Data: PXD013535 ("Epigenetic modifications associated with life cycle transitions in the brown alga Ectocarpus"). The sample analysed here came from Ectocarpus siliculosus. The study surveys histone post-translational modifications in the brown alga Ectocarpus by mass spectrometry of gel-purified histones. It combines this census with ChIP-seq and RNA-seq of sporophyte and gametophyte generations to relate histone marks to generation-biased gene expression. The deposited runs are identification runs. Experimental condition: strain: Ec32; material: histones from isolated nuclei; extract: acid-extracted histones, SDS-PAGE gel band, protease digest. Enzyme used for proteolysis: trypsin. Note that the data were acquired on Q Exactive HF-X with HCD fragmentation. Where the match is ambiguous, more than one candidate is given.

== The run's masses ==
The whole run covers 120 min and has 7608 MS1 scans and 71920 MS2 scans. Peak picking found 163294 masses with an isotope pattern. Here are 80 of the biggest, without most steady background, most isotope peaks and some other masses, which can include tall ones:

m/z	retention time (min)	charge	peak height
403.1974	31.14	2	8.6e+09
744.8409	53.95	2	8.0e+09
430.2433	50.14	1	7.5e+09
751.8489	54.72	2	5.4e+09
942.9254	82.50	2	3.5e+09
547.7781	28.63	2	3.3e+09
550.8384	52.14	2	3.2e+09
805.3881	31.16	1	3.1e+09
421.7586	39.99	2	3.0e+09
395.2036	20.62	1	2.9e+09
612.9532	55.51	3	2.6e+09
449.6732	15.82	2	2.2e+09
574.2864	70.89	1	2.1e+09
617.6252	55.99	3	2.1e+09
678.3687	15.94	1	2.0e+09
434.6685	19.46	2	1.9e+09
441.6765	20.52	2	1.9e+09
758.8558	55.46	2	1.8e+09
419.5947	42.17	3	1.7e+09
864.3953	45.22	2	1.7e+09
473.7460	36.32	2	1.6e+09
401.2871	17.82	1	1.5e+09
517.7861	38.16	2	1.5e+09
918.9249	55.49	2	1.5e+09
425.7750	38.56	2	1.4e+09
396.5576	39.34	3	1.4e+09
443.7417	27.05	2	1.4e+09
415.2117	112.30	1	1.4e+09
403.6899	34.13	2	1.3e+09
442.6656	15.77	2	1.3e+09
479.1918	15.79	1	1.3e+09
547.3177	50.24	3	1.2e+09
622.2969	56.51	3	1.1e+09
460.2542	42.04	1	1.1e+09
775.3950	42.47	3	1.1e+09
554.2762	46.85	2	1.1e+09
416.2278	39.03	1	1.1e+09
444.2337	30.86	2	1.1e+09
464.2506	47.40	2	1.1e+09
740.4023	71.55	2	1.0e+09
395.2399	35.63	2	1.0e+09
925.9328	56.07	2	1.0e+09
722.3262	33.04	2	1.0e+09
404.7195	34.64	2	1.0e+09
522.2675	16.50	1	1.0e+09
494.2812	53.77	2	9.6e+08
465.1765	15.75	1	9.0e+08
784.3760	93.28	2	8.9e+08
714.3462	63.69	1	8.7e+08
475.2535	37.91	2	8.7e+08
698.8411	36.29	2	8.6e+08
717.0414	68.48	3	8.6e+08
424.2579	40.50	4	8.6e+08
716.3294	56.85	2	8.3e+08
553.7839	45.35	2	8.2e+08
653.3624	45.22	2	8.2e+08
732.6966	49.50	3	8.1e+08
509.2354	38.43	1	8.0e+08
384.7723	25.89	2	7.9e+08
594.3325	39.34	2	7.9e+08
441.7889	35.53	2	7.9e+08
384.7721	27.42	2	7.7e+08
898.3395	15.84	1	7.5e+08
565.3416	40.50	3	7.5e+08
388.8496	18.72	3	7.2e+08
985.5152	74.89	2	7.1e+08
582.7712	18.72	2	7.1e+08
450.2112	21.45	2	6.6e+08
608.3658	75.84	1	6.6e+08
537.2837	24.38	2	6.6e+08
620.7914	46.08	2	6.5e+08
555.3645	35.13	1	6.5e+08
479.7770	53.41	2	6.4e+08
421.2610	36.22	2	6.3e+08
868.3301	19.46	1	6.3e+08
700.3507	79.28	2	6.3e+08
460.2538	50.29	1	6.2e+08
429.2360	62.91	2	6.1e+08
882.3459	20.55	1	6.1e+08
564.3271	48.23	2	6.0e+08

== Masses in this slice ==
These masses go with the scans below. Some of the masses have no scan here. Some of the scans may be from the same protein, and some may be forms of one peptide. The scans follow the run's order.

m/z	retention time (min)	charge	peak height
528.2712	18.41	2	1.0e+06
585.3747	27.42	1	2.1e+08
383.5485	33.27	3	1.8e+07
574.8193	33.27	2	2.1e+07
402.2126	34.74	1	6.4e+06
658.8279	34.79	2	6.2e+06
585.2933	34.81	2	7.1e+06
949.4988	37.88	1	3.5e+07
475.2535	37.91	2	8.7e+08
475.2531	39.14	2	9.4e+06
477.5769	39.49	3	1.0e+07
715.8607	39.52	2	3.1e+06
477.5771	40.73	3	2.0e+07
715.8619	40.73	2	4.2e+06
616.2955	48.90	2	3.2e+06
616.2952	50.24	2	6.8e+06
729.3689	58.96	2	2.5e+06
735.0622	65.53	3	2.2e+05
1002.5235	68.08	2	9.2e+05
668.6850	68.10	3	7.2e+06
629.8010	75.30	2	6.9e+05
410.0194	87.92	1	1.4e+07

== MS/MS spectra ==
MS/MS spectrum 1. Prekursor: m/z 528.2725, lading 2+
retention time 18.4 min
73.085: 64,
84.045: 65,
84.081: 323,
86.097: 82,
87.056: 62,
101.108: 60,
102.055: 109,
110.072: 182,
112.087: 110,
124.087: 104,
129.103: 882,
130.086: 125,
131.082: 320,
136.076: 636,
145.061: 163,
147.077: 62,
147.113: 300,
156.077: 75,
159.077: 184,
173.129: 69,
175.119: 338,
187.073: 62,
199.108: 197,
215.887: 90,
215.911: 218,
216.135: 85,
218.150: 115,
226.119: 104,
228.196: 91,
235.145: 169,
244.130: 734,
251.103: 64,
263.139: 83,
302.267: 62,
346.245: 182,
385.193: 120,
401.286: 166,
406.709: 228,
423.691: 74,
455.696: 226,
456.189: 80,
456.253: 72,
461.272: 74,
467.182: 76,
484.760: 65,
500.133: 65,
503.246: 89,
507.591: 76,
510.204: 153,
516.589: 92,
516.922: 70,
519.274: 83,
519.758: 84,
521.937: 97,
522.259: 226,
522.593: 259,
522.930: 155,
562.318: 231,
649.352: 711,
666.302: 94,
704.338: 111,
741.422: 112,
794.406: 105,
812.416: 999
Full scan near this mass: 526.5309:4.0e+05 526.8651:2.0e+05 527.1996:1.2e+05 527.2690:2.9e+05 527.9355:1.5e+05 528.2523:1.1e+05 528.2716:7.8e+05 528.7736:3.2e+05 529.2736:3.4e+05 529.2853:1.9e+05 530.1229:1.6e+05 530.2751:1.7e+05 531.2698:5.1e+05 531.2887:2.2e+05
Interpreted peaks: y1 at 147.113 | y2 at 218.150 | y3 at 346.245 | y4 at 461.272 | y5 at 562.318 | y6 at 649.352 | y7 at 812.416 | y7^2 at 406.709 | y9^2 at 484.760 | b2 at 145.061 | b3 at 244.130 | y1-18 at 129.103 | y1-17 at 130.086 | y7-18 at 794.406 | b3-18 at 226.119 | a3 at 216.135 | prec-17^2 at 519.758 | internal VY-28 at 235.145 | internal YS at 251.103 | internal VY at 263.139 | internal YSTD at 467.182 | K-17 immonium at 84.081 | K immonium at 101.108 | Y immonium at 136.076
Proposed peptide: SGVYSTDKAK
Estimated confidence: high, 99%

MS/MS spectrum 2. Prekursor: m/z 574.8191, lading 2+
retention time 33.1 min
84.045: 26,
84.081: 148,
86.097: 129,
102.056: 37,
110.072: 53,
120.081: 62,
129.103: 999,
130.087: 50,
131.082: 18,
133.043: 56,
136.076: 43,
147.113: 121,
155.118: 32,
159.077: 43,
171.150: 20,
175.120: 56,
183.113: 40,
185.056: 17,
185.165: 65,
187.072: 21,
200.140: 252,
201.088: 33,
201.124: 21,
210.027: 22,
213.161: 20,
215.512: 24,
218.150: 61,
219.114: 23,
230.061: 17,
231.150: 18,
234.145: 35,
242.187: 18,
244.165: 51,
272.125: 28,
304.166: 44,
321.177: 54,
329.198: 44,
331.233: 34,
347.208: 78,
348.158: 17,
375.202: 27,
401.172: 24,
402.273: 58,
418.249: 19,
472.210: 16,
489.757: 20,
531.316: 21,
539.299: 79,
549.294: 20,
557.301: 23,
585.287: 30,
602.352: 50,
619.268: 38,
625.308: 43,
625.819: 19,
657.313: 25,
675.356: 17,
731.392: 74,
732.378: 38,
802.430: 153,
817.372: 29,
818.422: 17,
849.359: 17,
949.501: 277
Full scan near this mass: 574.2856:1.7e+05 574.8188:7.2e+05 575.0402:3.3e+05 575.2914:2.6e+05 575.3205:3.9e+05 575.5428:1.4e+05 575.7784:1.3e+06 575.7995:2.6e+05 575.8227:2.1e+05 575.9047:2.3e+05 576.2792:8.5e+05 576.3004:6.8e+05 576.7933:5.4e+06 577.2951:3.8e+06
Interpreted peaks: y1 at 147.113 | y2 at 218.150 | y3 at 331.233 | y4 at 402.273 | y5 at 531.316 | y6 at 602.352 | y7 at 731.392 | y8 at 802.430 | y9 at 949.501 | y10^2 at 539.299 | b2 at 200.140 | b3 at 347.208 | b4 at 418.249 | y1-18 at 129.103 | y1-17 at 130.087 | y2-17 at 201.124 | b2-17 at 183.113 | b3-18 at 329.198 | internal AEA at 272.125 | internal FAE at 348.158 | E-18 immonium at 84.045 | K-17 immonium at 84.081 | L/I immonium at 86.097 | E immonium at 102.056 | F immonium at 120.081
Proposed peptide: AKFAEAEALAK
Estimated confidence: high, 99%

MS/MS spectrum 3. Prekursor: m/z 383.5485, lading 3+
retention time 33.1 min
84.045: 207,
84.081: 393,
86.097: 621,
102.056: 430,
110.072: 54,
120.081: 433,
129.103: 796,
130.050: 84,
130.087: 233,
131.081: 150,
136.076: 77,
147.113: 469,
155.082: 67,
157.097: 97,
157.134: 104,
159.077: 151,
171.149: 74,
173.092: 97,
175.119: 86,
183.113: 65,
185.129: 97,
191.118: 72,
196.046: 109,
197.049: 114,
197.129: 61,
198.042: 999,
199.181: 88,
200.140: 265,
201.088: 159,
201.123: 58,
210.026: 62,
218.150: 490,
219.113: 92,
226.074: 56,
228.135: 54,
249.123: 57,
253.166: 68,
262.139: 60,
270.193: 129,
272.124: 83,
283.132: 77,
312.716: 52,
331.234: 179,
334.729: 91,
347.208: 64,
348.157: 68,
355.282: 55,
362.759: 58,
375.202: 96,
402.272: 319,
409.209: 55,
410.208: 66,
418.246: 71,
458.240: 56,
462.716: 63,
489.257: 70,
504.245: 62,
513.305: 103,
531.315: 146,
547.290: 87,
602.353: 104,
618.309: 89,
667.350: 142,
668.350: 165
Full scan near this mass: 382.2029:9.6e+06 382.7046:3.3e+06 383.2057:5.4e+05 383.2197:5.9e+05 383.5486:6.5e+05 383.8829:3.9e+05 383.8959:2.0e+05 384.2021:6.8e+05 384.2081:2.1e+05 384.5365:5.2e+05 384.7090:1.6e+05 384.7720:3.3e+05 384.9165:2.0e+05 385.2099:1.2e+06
The same neutral mass as scan 2, at another charge and at about the same time. Recurring here: that scan's b3, b4, y1, y2, y3, y4, y5 and y6.
Interpreted peaks: y1 at 147.113 | y2 at 218.150 | y3 at 331.234 | y4 at 402.272 | y5 at 531.315 | y6 at 602.353 | b2 at 200.140 | b3 at 347.208 | b4 at 418.246 | b5 at 547.290 | y1-18 at 129.103 | y1-17 at 130.087 | y2-17 at 201.123 | y5-18 at 513.305 | b2-17 at 183.113 | internal AEA at 272.124 | internal FAE at 348.157 | E-18 immonium at 84.045 | K-17 immonium at 84.081 | L/I immonium at 86.097 | E immonium at 102.056 | F immonium at 120.081
Proposed peptide: AKFAEAEALAK
Estimated confidence: high, 99%

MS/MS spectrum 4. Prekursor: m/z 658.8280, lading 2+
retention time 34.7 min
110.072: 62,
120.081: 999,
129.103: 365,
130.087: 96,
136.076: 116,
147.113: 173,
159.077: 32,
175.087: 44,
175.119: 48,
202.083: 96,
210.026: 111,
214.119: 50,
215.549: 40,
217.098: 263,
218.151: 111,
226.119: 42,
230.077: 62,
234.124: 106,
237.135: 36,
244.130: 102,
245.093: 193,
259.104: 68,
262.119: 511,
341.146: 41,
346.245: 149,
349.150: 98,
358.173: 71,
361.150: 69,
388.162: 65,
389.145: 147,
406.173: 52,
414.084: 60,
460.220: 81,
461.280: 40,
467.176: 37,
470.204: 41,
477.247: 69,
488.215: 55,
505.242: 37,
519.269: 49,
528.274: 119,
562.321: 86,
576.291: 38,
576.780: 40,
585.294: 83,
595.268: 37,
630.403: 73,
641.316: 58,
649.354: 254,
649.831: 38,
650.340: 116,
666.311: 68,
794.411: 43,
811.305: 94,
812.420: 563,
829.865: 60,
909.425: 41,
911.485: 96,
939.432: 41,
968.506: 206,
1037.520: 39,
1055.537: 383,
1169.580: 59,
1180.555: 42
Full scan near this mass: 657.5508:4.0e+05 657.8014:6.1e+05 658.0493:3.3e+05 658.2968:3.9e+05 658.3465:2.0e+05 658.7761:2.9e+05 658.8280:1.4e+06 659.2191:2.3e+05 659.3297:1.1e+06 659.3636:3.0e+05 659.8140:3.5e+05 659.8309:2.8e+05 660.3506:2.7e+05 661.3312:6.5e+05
Compared with scan 1, this peptide measures about 261.11 Da heavier. Recurring here: that scan's y1, y2, y3, y5, y6 and y7. Moved by the same mass: that scan's b2 to 406.173 (b4 here), b3 to 505.242 (b5 here).
Interpreted peaks: y1 at 147.113 | y2 at 218.151 | y3 at 346.245 | y5 at 562.321 | y6 at 649.354 | y7 at 812.420 | y8 at 911.485 | y9 at 968.506 | y10 at 1055.537 | y10^2 at 528.274 | y11 at 1169.580 | y11^2 at 585.294 | b2 at 262.119 | b3 at 349.150 | b4 at 406.173 | b5 at 505.242 | y1-18 at 129.103 | y1-17 at 130.087 | y7-18 at 794.411 | y10-18 at 1037.520 | y10-18^2 at 519.269 | y11-18^2 at 576.291 | b2-17 at 245.093 | b4-18 at 388.162 | b4-17 at 389.145 | b5-17 at 488.215 | a2 at 234.124 | a5 at 477.247 | internal NS at 202.083 | internal DK at 244.130 | internal NSG at 259.104 | internal NSGV at 358.173 | internal YSTD at 467.176 | F immonium at 120.081 | Y immonium at 136.076
Proposed peptide: FNSGVYSTDKAK
Estimated confidence: high, 99%

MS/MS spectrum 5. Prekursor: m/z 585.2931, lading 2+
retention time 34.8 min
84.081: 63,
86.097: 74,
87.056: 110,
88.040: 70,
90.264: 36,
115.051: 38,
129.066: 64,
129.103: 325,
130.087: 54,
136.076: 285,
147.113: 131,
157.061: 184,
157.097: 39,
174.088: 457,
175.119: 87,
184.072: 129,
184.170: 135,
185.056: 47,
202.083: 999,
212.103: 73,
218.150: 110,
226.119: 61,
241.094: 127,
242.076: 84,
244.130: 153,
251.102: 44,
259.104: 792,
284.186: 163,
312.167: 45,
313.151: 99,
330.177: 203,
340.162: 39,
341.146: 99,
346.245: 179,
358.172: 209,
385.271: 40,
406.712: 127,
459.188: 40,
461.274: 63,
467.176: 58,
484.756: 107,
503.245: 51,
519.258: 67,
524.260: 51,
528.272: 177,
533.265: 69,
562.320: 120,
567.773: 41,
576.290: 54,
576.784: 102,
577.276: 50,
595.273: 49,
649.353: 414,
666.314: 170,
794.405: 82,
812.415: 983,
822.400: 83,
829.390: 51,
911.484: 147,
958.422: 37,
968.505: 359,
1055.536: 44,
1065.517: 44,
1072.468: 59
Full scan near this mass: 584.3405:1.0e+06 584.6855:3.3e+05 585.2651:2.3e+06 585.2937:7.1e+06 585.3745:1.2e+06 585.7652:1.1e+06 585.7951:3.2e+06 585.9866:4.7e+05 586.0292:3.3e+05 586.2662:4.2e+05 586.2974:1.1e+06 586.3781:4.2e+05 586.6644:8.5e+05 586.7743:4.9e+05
Compared with scan 1, the neutral mass is about 114.04 Da heavier. The peaks in common include that scan's y2, y3, y4, y5, y6, y7, y7^2 and y9^2. Moved by the same mass: that scan's b2 to 259.104 (b3 here), b3 to 358.172 (b4 here).
Interpreted peaks: y1 at 147.113 | y2 at 218.150 | y3 at 346.245 | y4 at 461.274 | y5 at 562.320 | y6 at 649.353 | y7 at 812.415 | y7^2 at 406.712 | y8 at 911.484 | y9 at 968.505 | y9^2 at 484.756 | y10 at 1055.536 | y10^2 at 528.272 | b2 at 202.083 | b3 at 259.104 | b4 at 358.172 | y1-18 at 129.103 | y1-17 at 130.087 | y7-18 at 794.405 | b2-18 at 184.072 | b2-17 at 185.056 | b3-18 at 241.094 | b3-17 at 242.076 | b4-18 at 340.162 | b4-17 at 341.146 | a1 at 87.056 | a2 at 174.088 | a4 at 330.177 | prec-18^2 at 576.290 | prec-17^2 at 576.784 | internal GV at 157.097 | internal DK at 244.130 | internal YS at 251.102 | internal YSTD at 467.176 | K-17 immonium at 84.081 | D immonium at 88.040 | Y immonium at 136.076
Proposed peptide: NSGVYSTDKAK
Estimated confidence: high, 99%

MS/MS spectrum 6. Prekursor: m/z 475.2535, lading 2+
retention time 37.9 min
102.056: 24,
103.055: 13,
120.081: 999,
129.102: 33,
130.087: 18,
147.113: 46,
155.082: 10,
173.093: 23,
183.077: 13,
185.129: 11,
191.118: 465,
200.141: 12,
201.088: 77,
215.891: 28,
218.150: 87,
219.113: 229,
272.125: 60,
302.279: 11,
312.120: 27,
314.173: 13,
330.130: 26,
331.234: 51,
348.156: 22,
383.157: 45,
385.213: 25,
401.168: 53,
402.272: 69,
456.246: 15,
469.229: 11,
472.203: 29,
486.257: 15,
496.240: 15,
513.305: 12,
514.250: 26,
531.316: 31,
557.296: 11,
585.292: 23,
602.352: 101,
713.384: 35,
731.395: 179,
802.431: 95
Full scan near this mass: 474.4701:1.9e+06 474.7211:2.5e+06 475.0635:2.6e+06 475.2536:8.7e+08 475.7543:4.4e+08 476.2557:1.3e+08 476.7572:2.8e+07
Compared with scan 2, this peptide measures about 199.13 Da lighter. The peaks in common include that scan's y1, y2, y3, y4, y5, y6, y7 and y8. Shifted by that mass: scan 2's b4 to 219.113 (b2 here).
Interpreted peaks: y1 at 147.113 | y2 at 218.150 | y3 at 331.234 | y4 at 402.272 | y5 at 531.316 | y6 at 602.352 | y7 at 731.395 | y8 at 802.431 | b2 at 219.113 | b3 at 348.156 | y1-18 at 129.102 | y1-17 at 130.087 | y2-18 at 200.141 | y5-18 at 513.305 | y7-18 at 713.384 | a2 at 191.118 | internal AE-28 at 173.093 | internal AE-18 at 183.077 | internal AL at 185.129 | internal AE at 201.088 | internal AEA at 272.125 | internal EAE-18 at 312.120 | internal EAL at 314.173 | internal EAE at 330.130 | internal AEAE at 401.168 | E immonium at 102.056 | F immonium at 120.081
Proposed peptide: FAEAEALAK
Estimated confidence: high, 99%

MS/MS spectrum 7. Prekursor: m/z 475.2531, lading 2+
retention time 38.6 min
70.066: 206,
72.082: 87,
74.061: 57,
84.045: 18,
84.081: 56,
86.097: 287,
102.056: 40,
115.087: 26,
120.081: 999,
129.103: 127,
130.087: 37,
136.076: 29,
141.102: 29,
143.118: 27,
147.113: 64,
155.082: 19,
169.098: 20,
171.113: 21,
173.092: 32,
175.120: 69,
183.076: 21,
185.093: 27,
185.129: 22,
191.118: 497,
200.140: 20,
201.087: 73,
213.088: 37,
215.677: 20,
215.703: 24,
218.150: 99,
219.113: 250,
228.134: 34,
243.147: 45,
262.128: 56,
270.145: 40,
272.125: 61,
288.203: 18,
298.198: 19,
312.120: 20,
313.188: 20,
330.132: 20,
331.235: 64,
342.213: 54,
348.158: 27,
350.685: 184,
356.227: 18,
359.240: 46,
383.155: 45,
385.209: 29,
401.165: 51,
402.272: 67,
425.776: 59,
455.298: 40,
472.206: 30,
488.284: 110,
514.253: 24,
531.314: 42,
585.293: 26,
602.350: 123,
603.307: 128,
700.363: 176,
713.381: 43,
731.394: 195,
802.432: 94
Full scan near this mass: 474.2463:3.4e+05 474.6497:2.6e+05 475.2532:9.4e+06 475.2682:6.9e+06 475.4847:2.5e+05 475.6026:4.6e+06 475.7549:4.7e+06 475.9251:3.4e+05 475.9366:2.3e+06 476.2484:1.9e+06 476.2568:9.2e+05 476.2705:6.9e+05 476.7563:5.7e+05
Same precursor as scan 6. Recurring here: scan 6's y1, y2, y3, y4, y5, y6, y7 and y8.
Interpreted peaks: y1 at 147.113 | y2 at 218.150 | y3 at 331.235 | y4 at 402.272 | y5 at 531.314 | y6 at 602.350 | y7 at 731.394 | y8 at 802.432 | b2 at 219.113 | b3 at 348.158 | y1-18 at 129.103 | y1-17 at 130.087 | y2-18 at 200.140 | y7-18 at 713.381 | a2 at 191.118 | internal AE-28 at 173.092 | internal AE-18 at 183.076 | internal AL at 185.129 | internal AE at 201.087 | internal AEA at 272.125 | internal EAE-18 at 312.120 | internal EAE at 330.132 | internal AEAL at 385.209 | internal AEAE at 401.165 | E-18 immonium at 84.045 | K-17 immonium at 84.081 | L/I immonium at 86.097 | E immonium at 102.056 | F immonium at 120.081
Proposed peptide: FAEAEALAK
Estimated confidence: high, 99%

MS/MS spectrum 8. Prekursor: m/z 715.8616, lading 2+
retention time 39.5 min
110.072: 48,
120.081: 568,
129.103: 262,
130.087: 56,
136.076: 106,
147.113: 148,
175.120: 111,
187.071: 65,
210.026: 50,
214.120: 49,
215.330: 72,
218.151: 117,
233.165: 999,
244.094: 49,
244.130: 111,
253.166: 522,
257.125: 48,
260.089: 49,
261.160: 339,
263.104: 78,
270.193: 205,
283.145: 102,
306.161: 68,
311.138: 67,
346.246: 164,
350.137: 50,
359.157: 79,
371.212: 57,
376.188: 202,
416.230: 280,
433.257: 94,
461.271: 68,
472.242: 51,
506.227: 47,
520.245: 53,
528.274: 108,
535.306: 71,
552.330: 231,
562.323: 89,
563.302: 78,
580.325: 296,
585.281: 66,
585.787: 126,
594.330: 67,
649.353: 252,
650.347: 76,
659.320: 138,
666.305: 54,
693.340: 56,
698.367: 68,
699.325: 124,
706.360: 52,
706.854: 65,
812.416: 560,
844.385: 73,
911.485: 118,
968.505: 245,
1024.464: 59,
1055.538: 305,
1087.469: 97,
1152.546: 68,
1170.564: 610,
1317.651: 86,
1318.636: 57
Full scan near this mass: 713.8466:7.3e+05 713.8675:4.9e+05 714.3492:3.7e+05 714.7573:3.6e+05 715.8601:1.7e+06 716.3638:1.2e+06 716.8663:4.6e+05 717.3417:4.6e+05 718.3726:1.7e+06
Compared with scan 4, the neutral mass is about 114.07 Da heavier. The peaks in common include scan 4's y3, y5, y6, y7, y8, y9, y10 and y10^2. Moved by the same mass: that scan's b2 to 376.188 (b3 here), b4 to 520.245 (b5 here).
Interpreted peaks: y1 at 147.113 | y2 at 218.151 | y3 at 346.246 | y4 at 461.271 | y5 at 562.323 | y6 at 649.353 | y7 at 812.416 | y8 at 911.485 | y9 at 968.505 | y10 at 1055.538 | y10^2 at 528.274 | y11 at 1170.564 | y11^2 at 585.787 | y12^2 at 659.320 | b2 at 261.160 | b3 at 376.188 | b5 at 520.245 | y1-18 at 129.103 | y1-17 at 130.087 | y11-18 at 1152.546 | b3-17 at 359.157 | a2 at 233.165 | prec-18^2 at 706.854 | internal DK at 244.130 | internal N[Deamidated]SG at 260.089 | internal FN[Deamidated] at 263.104 | internal FN[Deamidated]S at 350.137 | F immonium at 120.081 | Y immonium at 136.076
Proposed peptide: LFN[Deamidated]SGVYSTDKAK
Estimated confidence: high, 99%

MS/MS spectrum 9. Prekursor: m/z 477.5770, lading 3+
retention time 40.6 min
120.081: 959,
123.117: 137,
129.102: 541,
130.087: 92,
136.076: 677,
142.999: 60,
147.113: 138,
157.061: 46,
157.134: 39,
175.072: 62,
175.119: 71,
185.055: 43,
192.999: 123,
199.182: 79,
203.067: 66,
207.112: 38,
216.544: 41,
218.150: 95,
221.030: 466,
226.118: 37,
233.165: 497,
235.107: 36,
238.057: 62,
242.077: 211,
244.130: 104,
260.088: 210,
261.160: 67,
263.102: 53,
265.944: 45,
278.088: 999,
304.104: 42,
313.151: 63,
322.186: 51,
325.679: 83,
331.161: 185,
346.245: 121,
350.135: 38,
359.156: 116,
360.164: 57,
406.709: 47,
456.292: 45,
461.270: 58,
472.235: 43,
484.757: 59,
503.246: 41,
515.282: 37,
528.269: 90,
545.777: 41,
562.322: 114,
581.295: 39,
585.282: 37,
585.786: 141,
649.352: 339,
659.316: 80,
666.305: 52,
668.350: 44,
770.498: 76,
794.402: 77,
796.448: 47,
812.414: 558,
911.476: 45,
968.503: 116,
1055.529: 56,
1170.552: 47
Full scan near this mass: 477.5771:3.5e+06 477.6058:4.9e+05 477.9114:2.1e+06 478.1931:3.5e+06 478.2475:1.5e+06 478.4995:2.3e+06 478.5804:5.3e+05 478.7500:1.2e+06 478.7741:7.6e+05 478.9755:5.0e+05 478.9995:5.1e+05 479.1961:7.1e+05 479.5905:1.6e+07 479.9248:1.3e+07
Same neutral mass as scan 8, in a different charge state. Shared peaks include that scan's y7, y8, y9, y10, y10^2, y11, y11^2 and y12^2.
Interpreted peaks: y1 at 147.113 | y2 at 218.150 | y3 at 346.245 | y4 at 461.270 | y5 at 562.322 | y6 at 649.352 | y7 at 812.414 | y7^2 at 406.709 | y8 at 911.476 | y9 at 968.503 | y9^2 at 484.757 | y10 at 1055.529 | y10^2 at 528.269 | y11 at 1170.552 | y11^2 at 585.786 | y12^2 at 659.316 | b2 at 261.160 | y1-18 at 129.102 | y1-17 at 130.087 | y7-18 at 794.402 | b3-17 at 359.156 | a2 at 233.165 | internal N[Deamidated]S-28 at 175.072 | internal N[Deamidated]S-18 at 185.055 | internal N[Deamidated]S at 203.067 | internal FN[Deamidated]-28 at 235.107 | internal N[Deamidated]SG-18 at 242.077 | internal DK at 244.130 | internal N[Deamidated]SG at 260.088 | internal FN[Deamidated] at 263.102 | internal FN[Deamidated]S at 350.135 | F immonium at 120.081 | Y immonium at 136.076
Proposed peptide: LFN[Deamidated]SGVYSTDKAK
Estimated confidence: high, 99%

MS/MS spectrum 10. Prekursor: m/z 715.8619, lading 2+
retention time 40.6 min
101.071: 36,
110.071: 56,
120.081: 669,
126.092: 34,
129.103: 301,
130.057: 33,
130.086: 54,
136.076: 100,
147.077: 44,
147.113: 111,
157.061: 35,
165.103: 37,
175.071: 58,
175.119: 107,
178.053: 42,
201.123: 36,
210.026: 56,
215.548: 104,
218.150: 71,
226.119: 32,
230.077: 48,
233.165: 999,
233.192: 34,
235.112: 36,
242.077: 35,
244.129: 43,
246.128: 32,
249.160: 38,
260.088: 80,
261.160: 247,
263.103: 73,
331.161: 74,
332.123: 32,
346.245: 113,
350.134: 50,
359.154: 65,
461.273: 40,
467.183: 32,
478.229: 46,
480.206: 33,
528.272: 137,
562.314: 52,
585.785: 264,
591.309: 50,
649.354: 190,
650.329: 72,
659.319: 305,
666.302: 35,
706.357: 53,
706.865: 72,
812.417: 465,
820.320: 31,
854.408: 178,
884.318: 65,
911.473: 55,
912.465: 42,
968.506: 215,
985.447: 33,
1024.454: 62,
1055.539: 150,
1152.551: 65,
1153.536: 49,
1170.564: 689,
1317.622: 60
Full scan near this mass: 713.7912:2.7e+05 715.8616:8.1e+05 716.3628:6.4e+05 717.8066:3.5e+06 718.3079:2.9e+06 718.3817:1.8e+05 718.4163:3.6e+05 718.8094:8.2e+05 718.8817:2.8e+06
Same neutral mass as scan 9, in a different charge state and at about the same time. The peaks in common include that scan's y6, y7, y9, y10, y10^2, y11, y11^2 and y12^2.
Interpreted peaks: y1 at 147.113 | y2 at 218.150 | y3 at 346.245 | y4 at 461.273 | y5 at 562.314 | y6 at 649.354 | y7 at 812.417 | y9 at 968.506 | y10 at 1055.539 | y10^2 at 528.272 | y11 at 1170.564 | y11^2 at 585.785 | y12 at 1317.622 | y12^2 at 659.319 | b2 at 261.160 | y1-18 at 129.103 | y1-17 at 130.086 | y2-17 at 201.123 | y11-18 at 1152.551 | y11-17 at 1153.536 | a2 at 233.165 | internal N[Deamidated]SG-18 at 242.077 | internal DK at 244.129 | internal N[Deamidated]SG at 260.088 | internal FN[Deamidated] at 263.103 | internal FN[Deamidated]S-18 at 332.123 | internal FN[Deamidated]S at 350.134 | internal N[Deamidated]SGV at 359.154 | F immonium at 120.081 | Y immonium at 136.076
Proposed peptide: LFN[Deamidated]SGVYSTDKAK
Estimated confidence: high, 99%

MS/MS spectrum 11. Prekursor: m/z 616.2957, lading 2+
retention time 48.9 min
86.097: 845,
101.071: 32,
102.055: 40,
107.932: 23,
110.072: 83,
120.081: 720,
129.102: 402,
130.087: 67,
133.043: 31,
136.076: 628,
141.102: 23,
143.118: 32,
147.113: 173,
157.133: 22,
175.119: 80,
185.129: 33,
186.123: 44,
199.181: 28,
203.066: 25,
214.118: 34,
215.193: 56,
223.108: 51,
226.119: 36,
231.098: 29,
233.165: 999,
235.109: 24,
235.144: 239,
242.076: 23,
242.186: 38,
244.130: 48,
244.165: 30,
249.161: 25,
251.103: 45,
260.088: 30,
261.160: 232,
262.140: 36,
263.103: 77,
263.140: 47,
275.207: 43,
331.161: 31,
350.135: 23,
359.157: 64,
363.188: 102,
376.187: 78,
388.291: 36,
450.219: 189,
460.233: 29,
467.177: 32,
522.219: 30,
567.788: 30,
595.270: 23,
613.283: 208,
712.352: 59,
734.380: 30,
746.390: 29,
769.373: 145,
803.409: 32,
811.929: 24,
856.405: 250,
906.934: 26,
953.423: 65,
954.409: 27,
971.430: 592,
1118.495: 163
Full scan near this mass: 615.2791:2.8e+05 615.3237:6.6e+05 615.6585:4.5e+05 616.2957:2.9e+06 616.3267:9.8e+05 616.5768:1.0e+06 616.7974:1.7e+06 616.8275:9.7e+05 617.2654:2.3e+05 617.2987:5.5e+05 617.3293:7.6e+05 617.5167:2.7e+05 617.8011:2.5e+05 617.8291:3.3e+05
Relative to scan 8, the neutral mass is about 199.13 Da lighter. Shared peaks include that scan's b2, b3 and y1. Moved by the same mass: that scan's y4 to 262.140 (y2 here), y5 to 363.188 (y3 here), y6 to 450.219 (y4 here), y7 to 613.283 (y5 here), y8 to 712.352 (y6 here).
Interpreted peaks: y1 at 147.113 | y2 at 262.140 | y3 at 363.188 | y4 at 450.219 | y5 at 613.283 | y6 at 712.352 | y7 at 769.373 | y8 at 856.405 | y9 at 971.430 | y10 at 1118.495 | b2 at 261.160 | b3 at 376.187 | y1-18 at 129.102 | y1-17 at 130.087 | y2-18 at 244.130 | y5-18 at 595.270 | y9-17 at 954.409 | b3-17 at 359.157 | b9-17 at 953.423 | a2 at 233.165 | internal N[Deamidated]S at 203.066 | internal YS-28 at 223.108 | internal FN[Deamidated]-28 at 235.109 | internal VY-28 at 235.144 | internal N[Deamidated]SG-18 at 242.076 | internal YS at 251.103 | internal N[Deamidated]SG at 260.088 | internal FN[Deamidated] at 263.103 | internal VY at 263.140 | internal FN[Deamidated]S at 350.135 | internal YSTD at 467.177 | L/I immonium at 86.097 | F immonium at 120.081 | Y immonium at 136.076
Proposed peptide: LFN[Deamidated]SGVYSTDK
Estimated confidence: high, 99%

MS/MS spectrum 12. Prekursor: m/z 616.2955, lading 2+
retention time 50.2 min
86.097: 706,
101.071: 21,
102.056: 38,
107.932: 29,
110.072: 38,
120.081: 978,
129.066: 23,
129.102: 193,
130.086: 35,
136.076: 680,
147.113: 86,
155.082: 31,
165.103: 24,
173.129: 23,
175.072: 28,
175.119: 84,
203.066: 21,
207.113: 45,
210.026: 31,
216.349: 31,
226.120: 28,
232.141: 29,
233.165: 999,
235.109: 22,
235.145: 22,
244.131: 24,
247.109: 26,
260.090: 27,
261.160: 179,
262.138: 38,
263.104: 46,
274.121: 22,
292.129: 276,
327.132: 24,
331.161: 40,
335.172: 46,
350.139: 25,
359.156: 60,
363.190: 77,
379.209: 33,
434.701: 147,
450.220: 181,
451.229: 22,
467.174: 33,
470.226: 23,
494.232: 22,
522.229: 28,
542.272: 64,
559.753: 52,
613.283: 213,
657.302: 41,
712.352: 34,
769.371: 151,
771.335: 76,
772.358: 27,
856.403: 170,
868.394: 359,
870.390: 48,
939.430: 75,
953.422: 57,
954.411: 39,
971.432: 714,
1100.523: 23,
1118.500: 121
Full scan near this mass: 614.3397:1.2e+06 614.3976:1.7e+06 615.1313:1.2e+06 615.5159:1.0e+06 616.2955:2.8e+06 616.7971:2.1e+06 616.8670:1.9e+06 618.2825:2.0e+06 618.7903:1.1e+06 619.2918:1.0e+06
The same precursor as scan 11. Shared peaks include scan 11's y3, y4, y5, y6, y7, y8, y9 and y10.
Interpreted peaks: y1 at 147.113 | y2 at 262.138 | y3 at 363.190 | y4 at 450.220 | y5 at 613.283 | y6 at 712.352 | y7 at 769.371 | y8 at 856.403 | y9 at 971.432 | y10 at 1118.500 | y10^2 at 559.753 | b2 at 261.160 | y1-18 at 129.102 | y1-17 at 130.086 | y2-18 at 244.131 | y9-17 at 954.411 | b3-17 at 359.156 | b9-17 at 953.422 | a2 at 233.165 | internal N[Deamidated]S-28 at 175.072 | internal N[Deamidated]S at 203.066 | internal FN[Deamidated]-28 at 235.109 | internal FN[Deamidated] at 263.104 | internal YSTD at 467.174 | L/I immonium at 86.097 | F immonium at 120.081 | Y immonium at 136.076
Proposed peptide: LFN[Deamidated]SGVYSTDK
Estimated confidence: high, 99%

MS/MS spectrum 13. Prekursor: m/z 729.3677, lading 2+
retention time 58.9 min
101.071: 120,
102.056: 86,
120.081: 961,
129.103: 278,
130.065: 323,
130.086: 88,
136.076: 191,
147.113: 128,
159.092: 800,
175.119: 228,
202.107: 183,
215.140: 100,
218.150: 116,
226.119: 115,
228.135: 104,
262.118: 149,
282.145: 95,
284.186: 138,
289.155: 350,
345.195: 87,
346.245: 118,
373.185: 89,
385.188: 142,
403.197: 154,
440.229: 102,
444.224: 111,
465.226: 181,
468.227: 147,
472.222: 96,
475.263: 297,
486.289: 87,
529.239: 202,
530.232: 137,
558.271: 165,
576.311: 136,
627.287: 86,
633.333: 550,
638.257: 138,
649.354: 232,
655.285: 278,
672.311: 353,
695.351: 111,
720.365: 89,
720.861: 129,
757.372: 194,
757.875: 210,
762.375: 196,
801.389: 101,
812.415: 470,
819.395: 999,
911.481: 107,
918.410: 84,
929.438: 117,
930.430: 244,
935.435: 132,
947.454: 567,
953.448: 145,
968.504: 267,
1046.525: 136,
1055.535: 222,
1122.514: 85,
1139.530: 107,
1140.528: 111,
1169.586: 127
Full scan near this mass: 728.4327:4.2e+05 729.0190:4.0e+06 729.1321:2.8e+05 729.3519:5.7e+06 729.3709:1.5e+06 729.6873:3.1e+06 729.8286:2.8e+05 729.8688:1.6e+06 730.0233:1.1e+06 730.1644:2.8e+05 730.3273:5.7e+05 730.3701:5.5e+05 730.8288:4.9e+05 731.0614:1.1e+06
Compared with scan 10, the neutral mass is about 27.01 Da heavier. Recurring here: that scan's y1, y2, y3, y6, y7, y9 and y10.
Interpreted peaks: y1 at 147.113 | y2 at 218.150 | y3 at 346.245 | y6 at 649.354 | y7 at 812.415 | y8 at 911.481 | y9 at 968.504 | y10 at 1055.535 | y11 at 1169.586 | b2 at 289.155 | b3 at 403.197 | y1-18 at 129.103 | y1-17 at 130.086 | b3-18 at 385.188 | b4-18 at 472.222 | b5-18 at 529.239 | prec-18^2 at 720.365 | F immonium at 120.081 | Y immonium at 136.076 | prec-18^2 13C at 720.861
Proposed peptide: [Formyl]-LFNSGVYSTDKAK
Estimated confidence: fairly high, 85%
Close rivals: none of these (very low, 15%)

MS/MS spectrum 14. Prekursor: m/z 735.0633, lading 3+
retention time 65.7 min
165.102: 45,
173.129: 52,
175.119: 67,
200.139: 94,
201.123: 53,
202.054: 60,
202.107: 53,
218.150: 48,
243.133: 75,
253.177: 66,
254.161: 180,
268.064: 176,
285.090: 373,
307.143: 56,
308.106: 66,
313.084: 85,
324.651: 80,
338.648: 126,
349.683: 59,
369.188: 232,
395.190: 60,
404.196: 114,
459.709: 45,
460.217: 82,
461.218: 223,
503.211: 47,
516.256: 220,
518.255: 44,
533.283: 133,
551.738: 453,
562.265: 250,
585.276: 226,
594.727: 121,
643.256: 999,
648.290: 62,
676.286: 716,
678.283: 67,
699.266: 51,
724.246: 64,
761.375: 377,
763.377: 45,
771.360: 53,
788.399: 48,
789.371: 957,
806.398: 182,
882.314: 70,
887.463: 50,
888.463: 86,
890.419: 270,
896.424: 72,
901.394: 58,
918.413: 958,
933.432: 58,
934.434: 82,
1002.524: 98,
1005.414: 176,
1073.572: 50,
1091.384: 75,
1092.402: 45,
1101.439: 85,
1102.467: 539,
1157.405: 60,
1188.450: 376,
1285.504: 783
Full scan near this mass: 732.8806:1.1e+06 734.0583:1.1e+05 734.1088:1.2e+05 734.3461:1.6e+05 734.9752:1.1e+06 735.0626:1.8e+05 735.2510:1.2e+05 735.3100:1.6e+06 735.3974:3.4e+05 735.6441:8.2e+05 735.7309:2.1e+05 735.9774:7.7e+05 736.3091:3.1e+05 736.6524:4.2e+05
Interpreted peaks: y2 at 218.150 | y6 at 518.255 | y9 at 788.399 | y10 at 887.463 | y12 at 1073.572 | b2 at 200.139 | b10 at 1002.524 | y2-17 at 201.123 | y9-17 at 771.360 | b3-18^2 at 165.102
Proposed peptide: AKFAEAEALAKSVVQAAGAGDAK
Estimated confidence: fairly high, 90%

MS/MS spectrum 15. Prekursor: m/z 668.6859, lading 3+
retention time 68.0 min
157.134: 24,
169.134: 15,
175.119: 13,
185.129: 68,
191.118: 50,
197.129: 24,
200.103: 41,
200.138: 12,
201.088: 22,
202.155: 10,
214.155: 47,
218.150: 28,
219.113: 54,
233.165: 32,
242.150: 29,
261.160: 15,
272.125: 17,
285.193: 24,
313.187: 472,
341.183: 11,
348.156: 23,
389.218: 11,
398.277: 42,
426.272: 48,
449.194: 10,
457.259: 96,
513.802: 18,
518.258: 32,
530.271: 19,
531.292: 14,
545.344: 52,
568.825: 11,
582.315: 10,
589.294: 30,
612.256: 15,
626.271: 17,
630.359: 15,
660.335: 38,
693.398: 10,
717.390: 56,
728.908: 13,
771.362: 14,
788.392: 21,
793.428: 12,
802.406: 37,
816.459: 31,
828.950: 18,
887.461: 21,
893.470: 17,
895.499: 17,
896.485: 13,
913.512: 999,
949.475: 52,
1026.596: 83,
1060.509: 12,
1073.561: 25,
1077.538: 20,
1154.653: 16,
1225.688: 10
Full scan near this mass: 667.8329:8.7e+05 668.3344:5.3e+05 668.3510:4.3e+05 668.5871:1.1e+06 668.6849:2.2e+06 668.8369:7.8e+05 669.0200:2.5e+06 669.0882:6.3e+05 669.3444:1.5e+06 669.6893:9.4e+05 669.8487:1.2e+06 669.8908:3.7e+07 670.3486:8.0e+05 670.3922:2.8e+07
Relative to scan 14, this peptide measures about 199.13 Da lighter. The peaks in common include that scan's y2, y6, y9, y10 and y12.
Interpreted peaks: y2 at 218.150 | y6 at 518.258 | y7 at 589.294 | y8 at 660.335 | y9 at 788.392 | y10 at 887.461 | y12 at 1073.561 | y15^2 at 693.398 | y16^2 at 728.908 | y17^2 at 793.428 | y18^2 at 828.950 | y19^2 at 893.470 | b2 at 219.113 | b3 at 348.156 | y2-18 at 200.138 | y9-17 at 771.362 | a2 at 191.118
Proposed peptide: FAEAEALAKSVVQAAGAGDAK
Estimated confidence: fairly high, 90%
Probably co-isolated: FLQFGDVVEQR, charge 2, m/z 669.35; its peaks: y1 at 175.119 | b2 at 261.160 | b3 at 389.218 | y4 at 531.292 | y5 at 630.359 | y7 at 802.406 | y8 at 949.475 | y9 at 1077.538

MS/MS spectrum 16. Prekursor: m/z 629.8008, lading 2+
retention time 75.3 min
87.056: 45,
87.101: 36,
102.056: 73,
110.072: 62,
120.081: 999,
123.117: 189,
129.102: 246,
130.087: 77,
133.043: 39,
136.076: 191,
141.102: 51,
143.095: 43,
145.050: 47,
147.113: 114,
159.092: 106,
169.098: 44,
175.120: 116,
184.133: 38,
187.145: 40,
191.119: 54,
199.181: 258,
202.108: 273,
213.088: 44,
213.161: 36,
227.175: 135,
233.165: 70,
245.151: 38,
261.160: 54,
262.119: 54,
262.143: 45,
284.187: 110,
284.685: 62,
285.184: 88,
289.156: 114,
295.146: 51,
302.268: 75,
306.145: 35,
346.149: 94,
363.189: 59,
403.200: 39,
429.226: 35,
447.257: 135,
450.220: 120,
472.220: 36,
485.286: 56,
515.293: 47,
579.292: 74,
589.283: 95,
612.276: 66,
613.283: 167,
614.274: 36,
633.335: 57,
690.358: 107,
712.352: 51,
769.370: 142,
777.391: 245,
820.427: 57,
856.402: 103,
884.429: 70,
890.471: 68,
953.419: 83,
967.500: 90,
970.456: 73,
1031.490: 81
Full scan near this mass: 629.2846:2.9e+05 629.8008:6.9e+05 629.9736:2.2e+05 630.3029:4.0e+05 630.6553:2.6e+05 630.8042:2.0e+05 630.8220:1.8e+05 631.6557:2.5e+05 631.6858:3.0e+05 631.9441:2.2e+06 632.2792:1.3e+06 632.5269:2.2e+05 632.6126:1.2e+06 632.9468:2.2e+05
Against scan 13, this peptide measures about 199.13 Da lighter. Recurring here: scan 13's b2, b3 and y1. Moved by the same mass: that scan's y6 to 450.220 (y4 here), y7 to 613.283 (y5 here), y8 to 712.352 (y6 here), y9 to 769.370 (y7 here), y10 to 856.402 (y8 here).
Interpreted peaks: y1 at 147.113 | y2 at 262.143 | y3 at 363.189 | y4 at 450.220 | y5 at 613.283 | y6 at 712.352 | y7 at 769.370 | y8 at 856.402 | y9 at 970.456 | b2 at 289.156 | b3 at 403.200 | y1-18 at 129.102 | y1-17 at 130.087 | y9-17 at 953.419 | b4-18 at 472.220 | a2 at 261.160 | N immonium at 87.056 | F immonium at 120.081 | Y immonium at 136.076
Proposed peptide: [Formyl]-LFNSGVYSTDK
Estimated confidence: fairly high, 85%
Close rivals: none of these (very low, 15%)

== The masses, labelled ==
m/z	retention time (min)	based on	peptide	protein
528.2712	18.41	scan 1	SGVYSTDKAK	Imm downregulated 23 (D7G7Q2)
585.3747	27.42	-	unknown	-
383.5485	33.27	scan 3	AKFAEAEALAK	Imm downregulated 23 (D7G7Q2)
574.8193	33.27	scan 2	AKFAEAEALAK	Imm downregulated 23 (D7G7Q2)
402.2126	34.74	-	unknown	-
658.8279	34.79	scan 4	FNSGVYSTDKAK	Imm downregulated 23 (D7G7Q2)
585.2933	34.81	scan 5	NSGVYSTDKAK	Imm downregulated 23 (D7G7Q2)
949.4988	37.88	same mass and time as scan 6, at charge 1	FAEAEALAK	Imm downregulated 23 (D7G7Q2)
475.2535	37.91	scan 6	FAEAEALAK	Imm downregulated 23 (D7G7Q2)
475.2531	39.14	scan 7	FAEAEALAK	Imm downregulated 23 (D7G7Q2)
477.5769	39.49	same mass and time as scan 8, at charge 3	LFN[Deamidated]SGVYSTDKAK	Imm downregulated 23 (D7G7Q2)
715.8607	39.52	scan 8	LFN[Deamidated]SGVYSTDKAK	Imm downregulated 23 (D7G7Q2)
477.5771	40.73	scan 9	LFN[Deamidated]SGVYSTDKAK	Imm downregulated 23 (D7G7Q2)
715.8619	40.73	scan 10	LFN[Deamidated]SGVYSTDKAK	Imm downregulated 23 (D7G7Q2)
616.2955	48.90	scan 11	LFN[Deamidated]SGVYSTDK	Imm downregulated 23 (D7G7Q2)
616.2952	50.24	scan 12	LFN[Deamidated]SGVYSTDK	Imm downregulated 23 (D7G7Q2)
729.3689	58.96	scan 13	[Formyl]-LFNSGVYSTDKAK	Imm downregulated 23 (D7G7Q2)
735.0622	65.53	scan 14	AKFAEAEALAKSVVQAAGAGDAK	Imm downregulated 23 (D7G7Q2)
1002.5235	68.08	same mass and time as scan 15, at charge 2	FAEAEALAKSVVQAAGAGDAK	Imm downregulated 23 (D7G7Q2)
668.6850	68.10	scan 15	FAEAEALAKSVVQAAGAGDAK	Imm downregulated 23 (D7G7Q2)
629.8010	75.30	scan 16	[Formyl]-LFNSGVYSTDK	Imm downregulated 23 (D7G7Q2)
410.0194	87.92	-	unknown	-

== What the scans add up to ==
- Scans 1, 2, 3, 4, 5, 6, 7, 8, 9, 10, 11, 12, 13, 14, 15 and 16: 9 peptides of Imm downregulated 23 (Esi_0085_0010, D7G7Q2). These scans cover residues 113-146 of its 192 residues.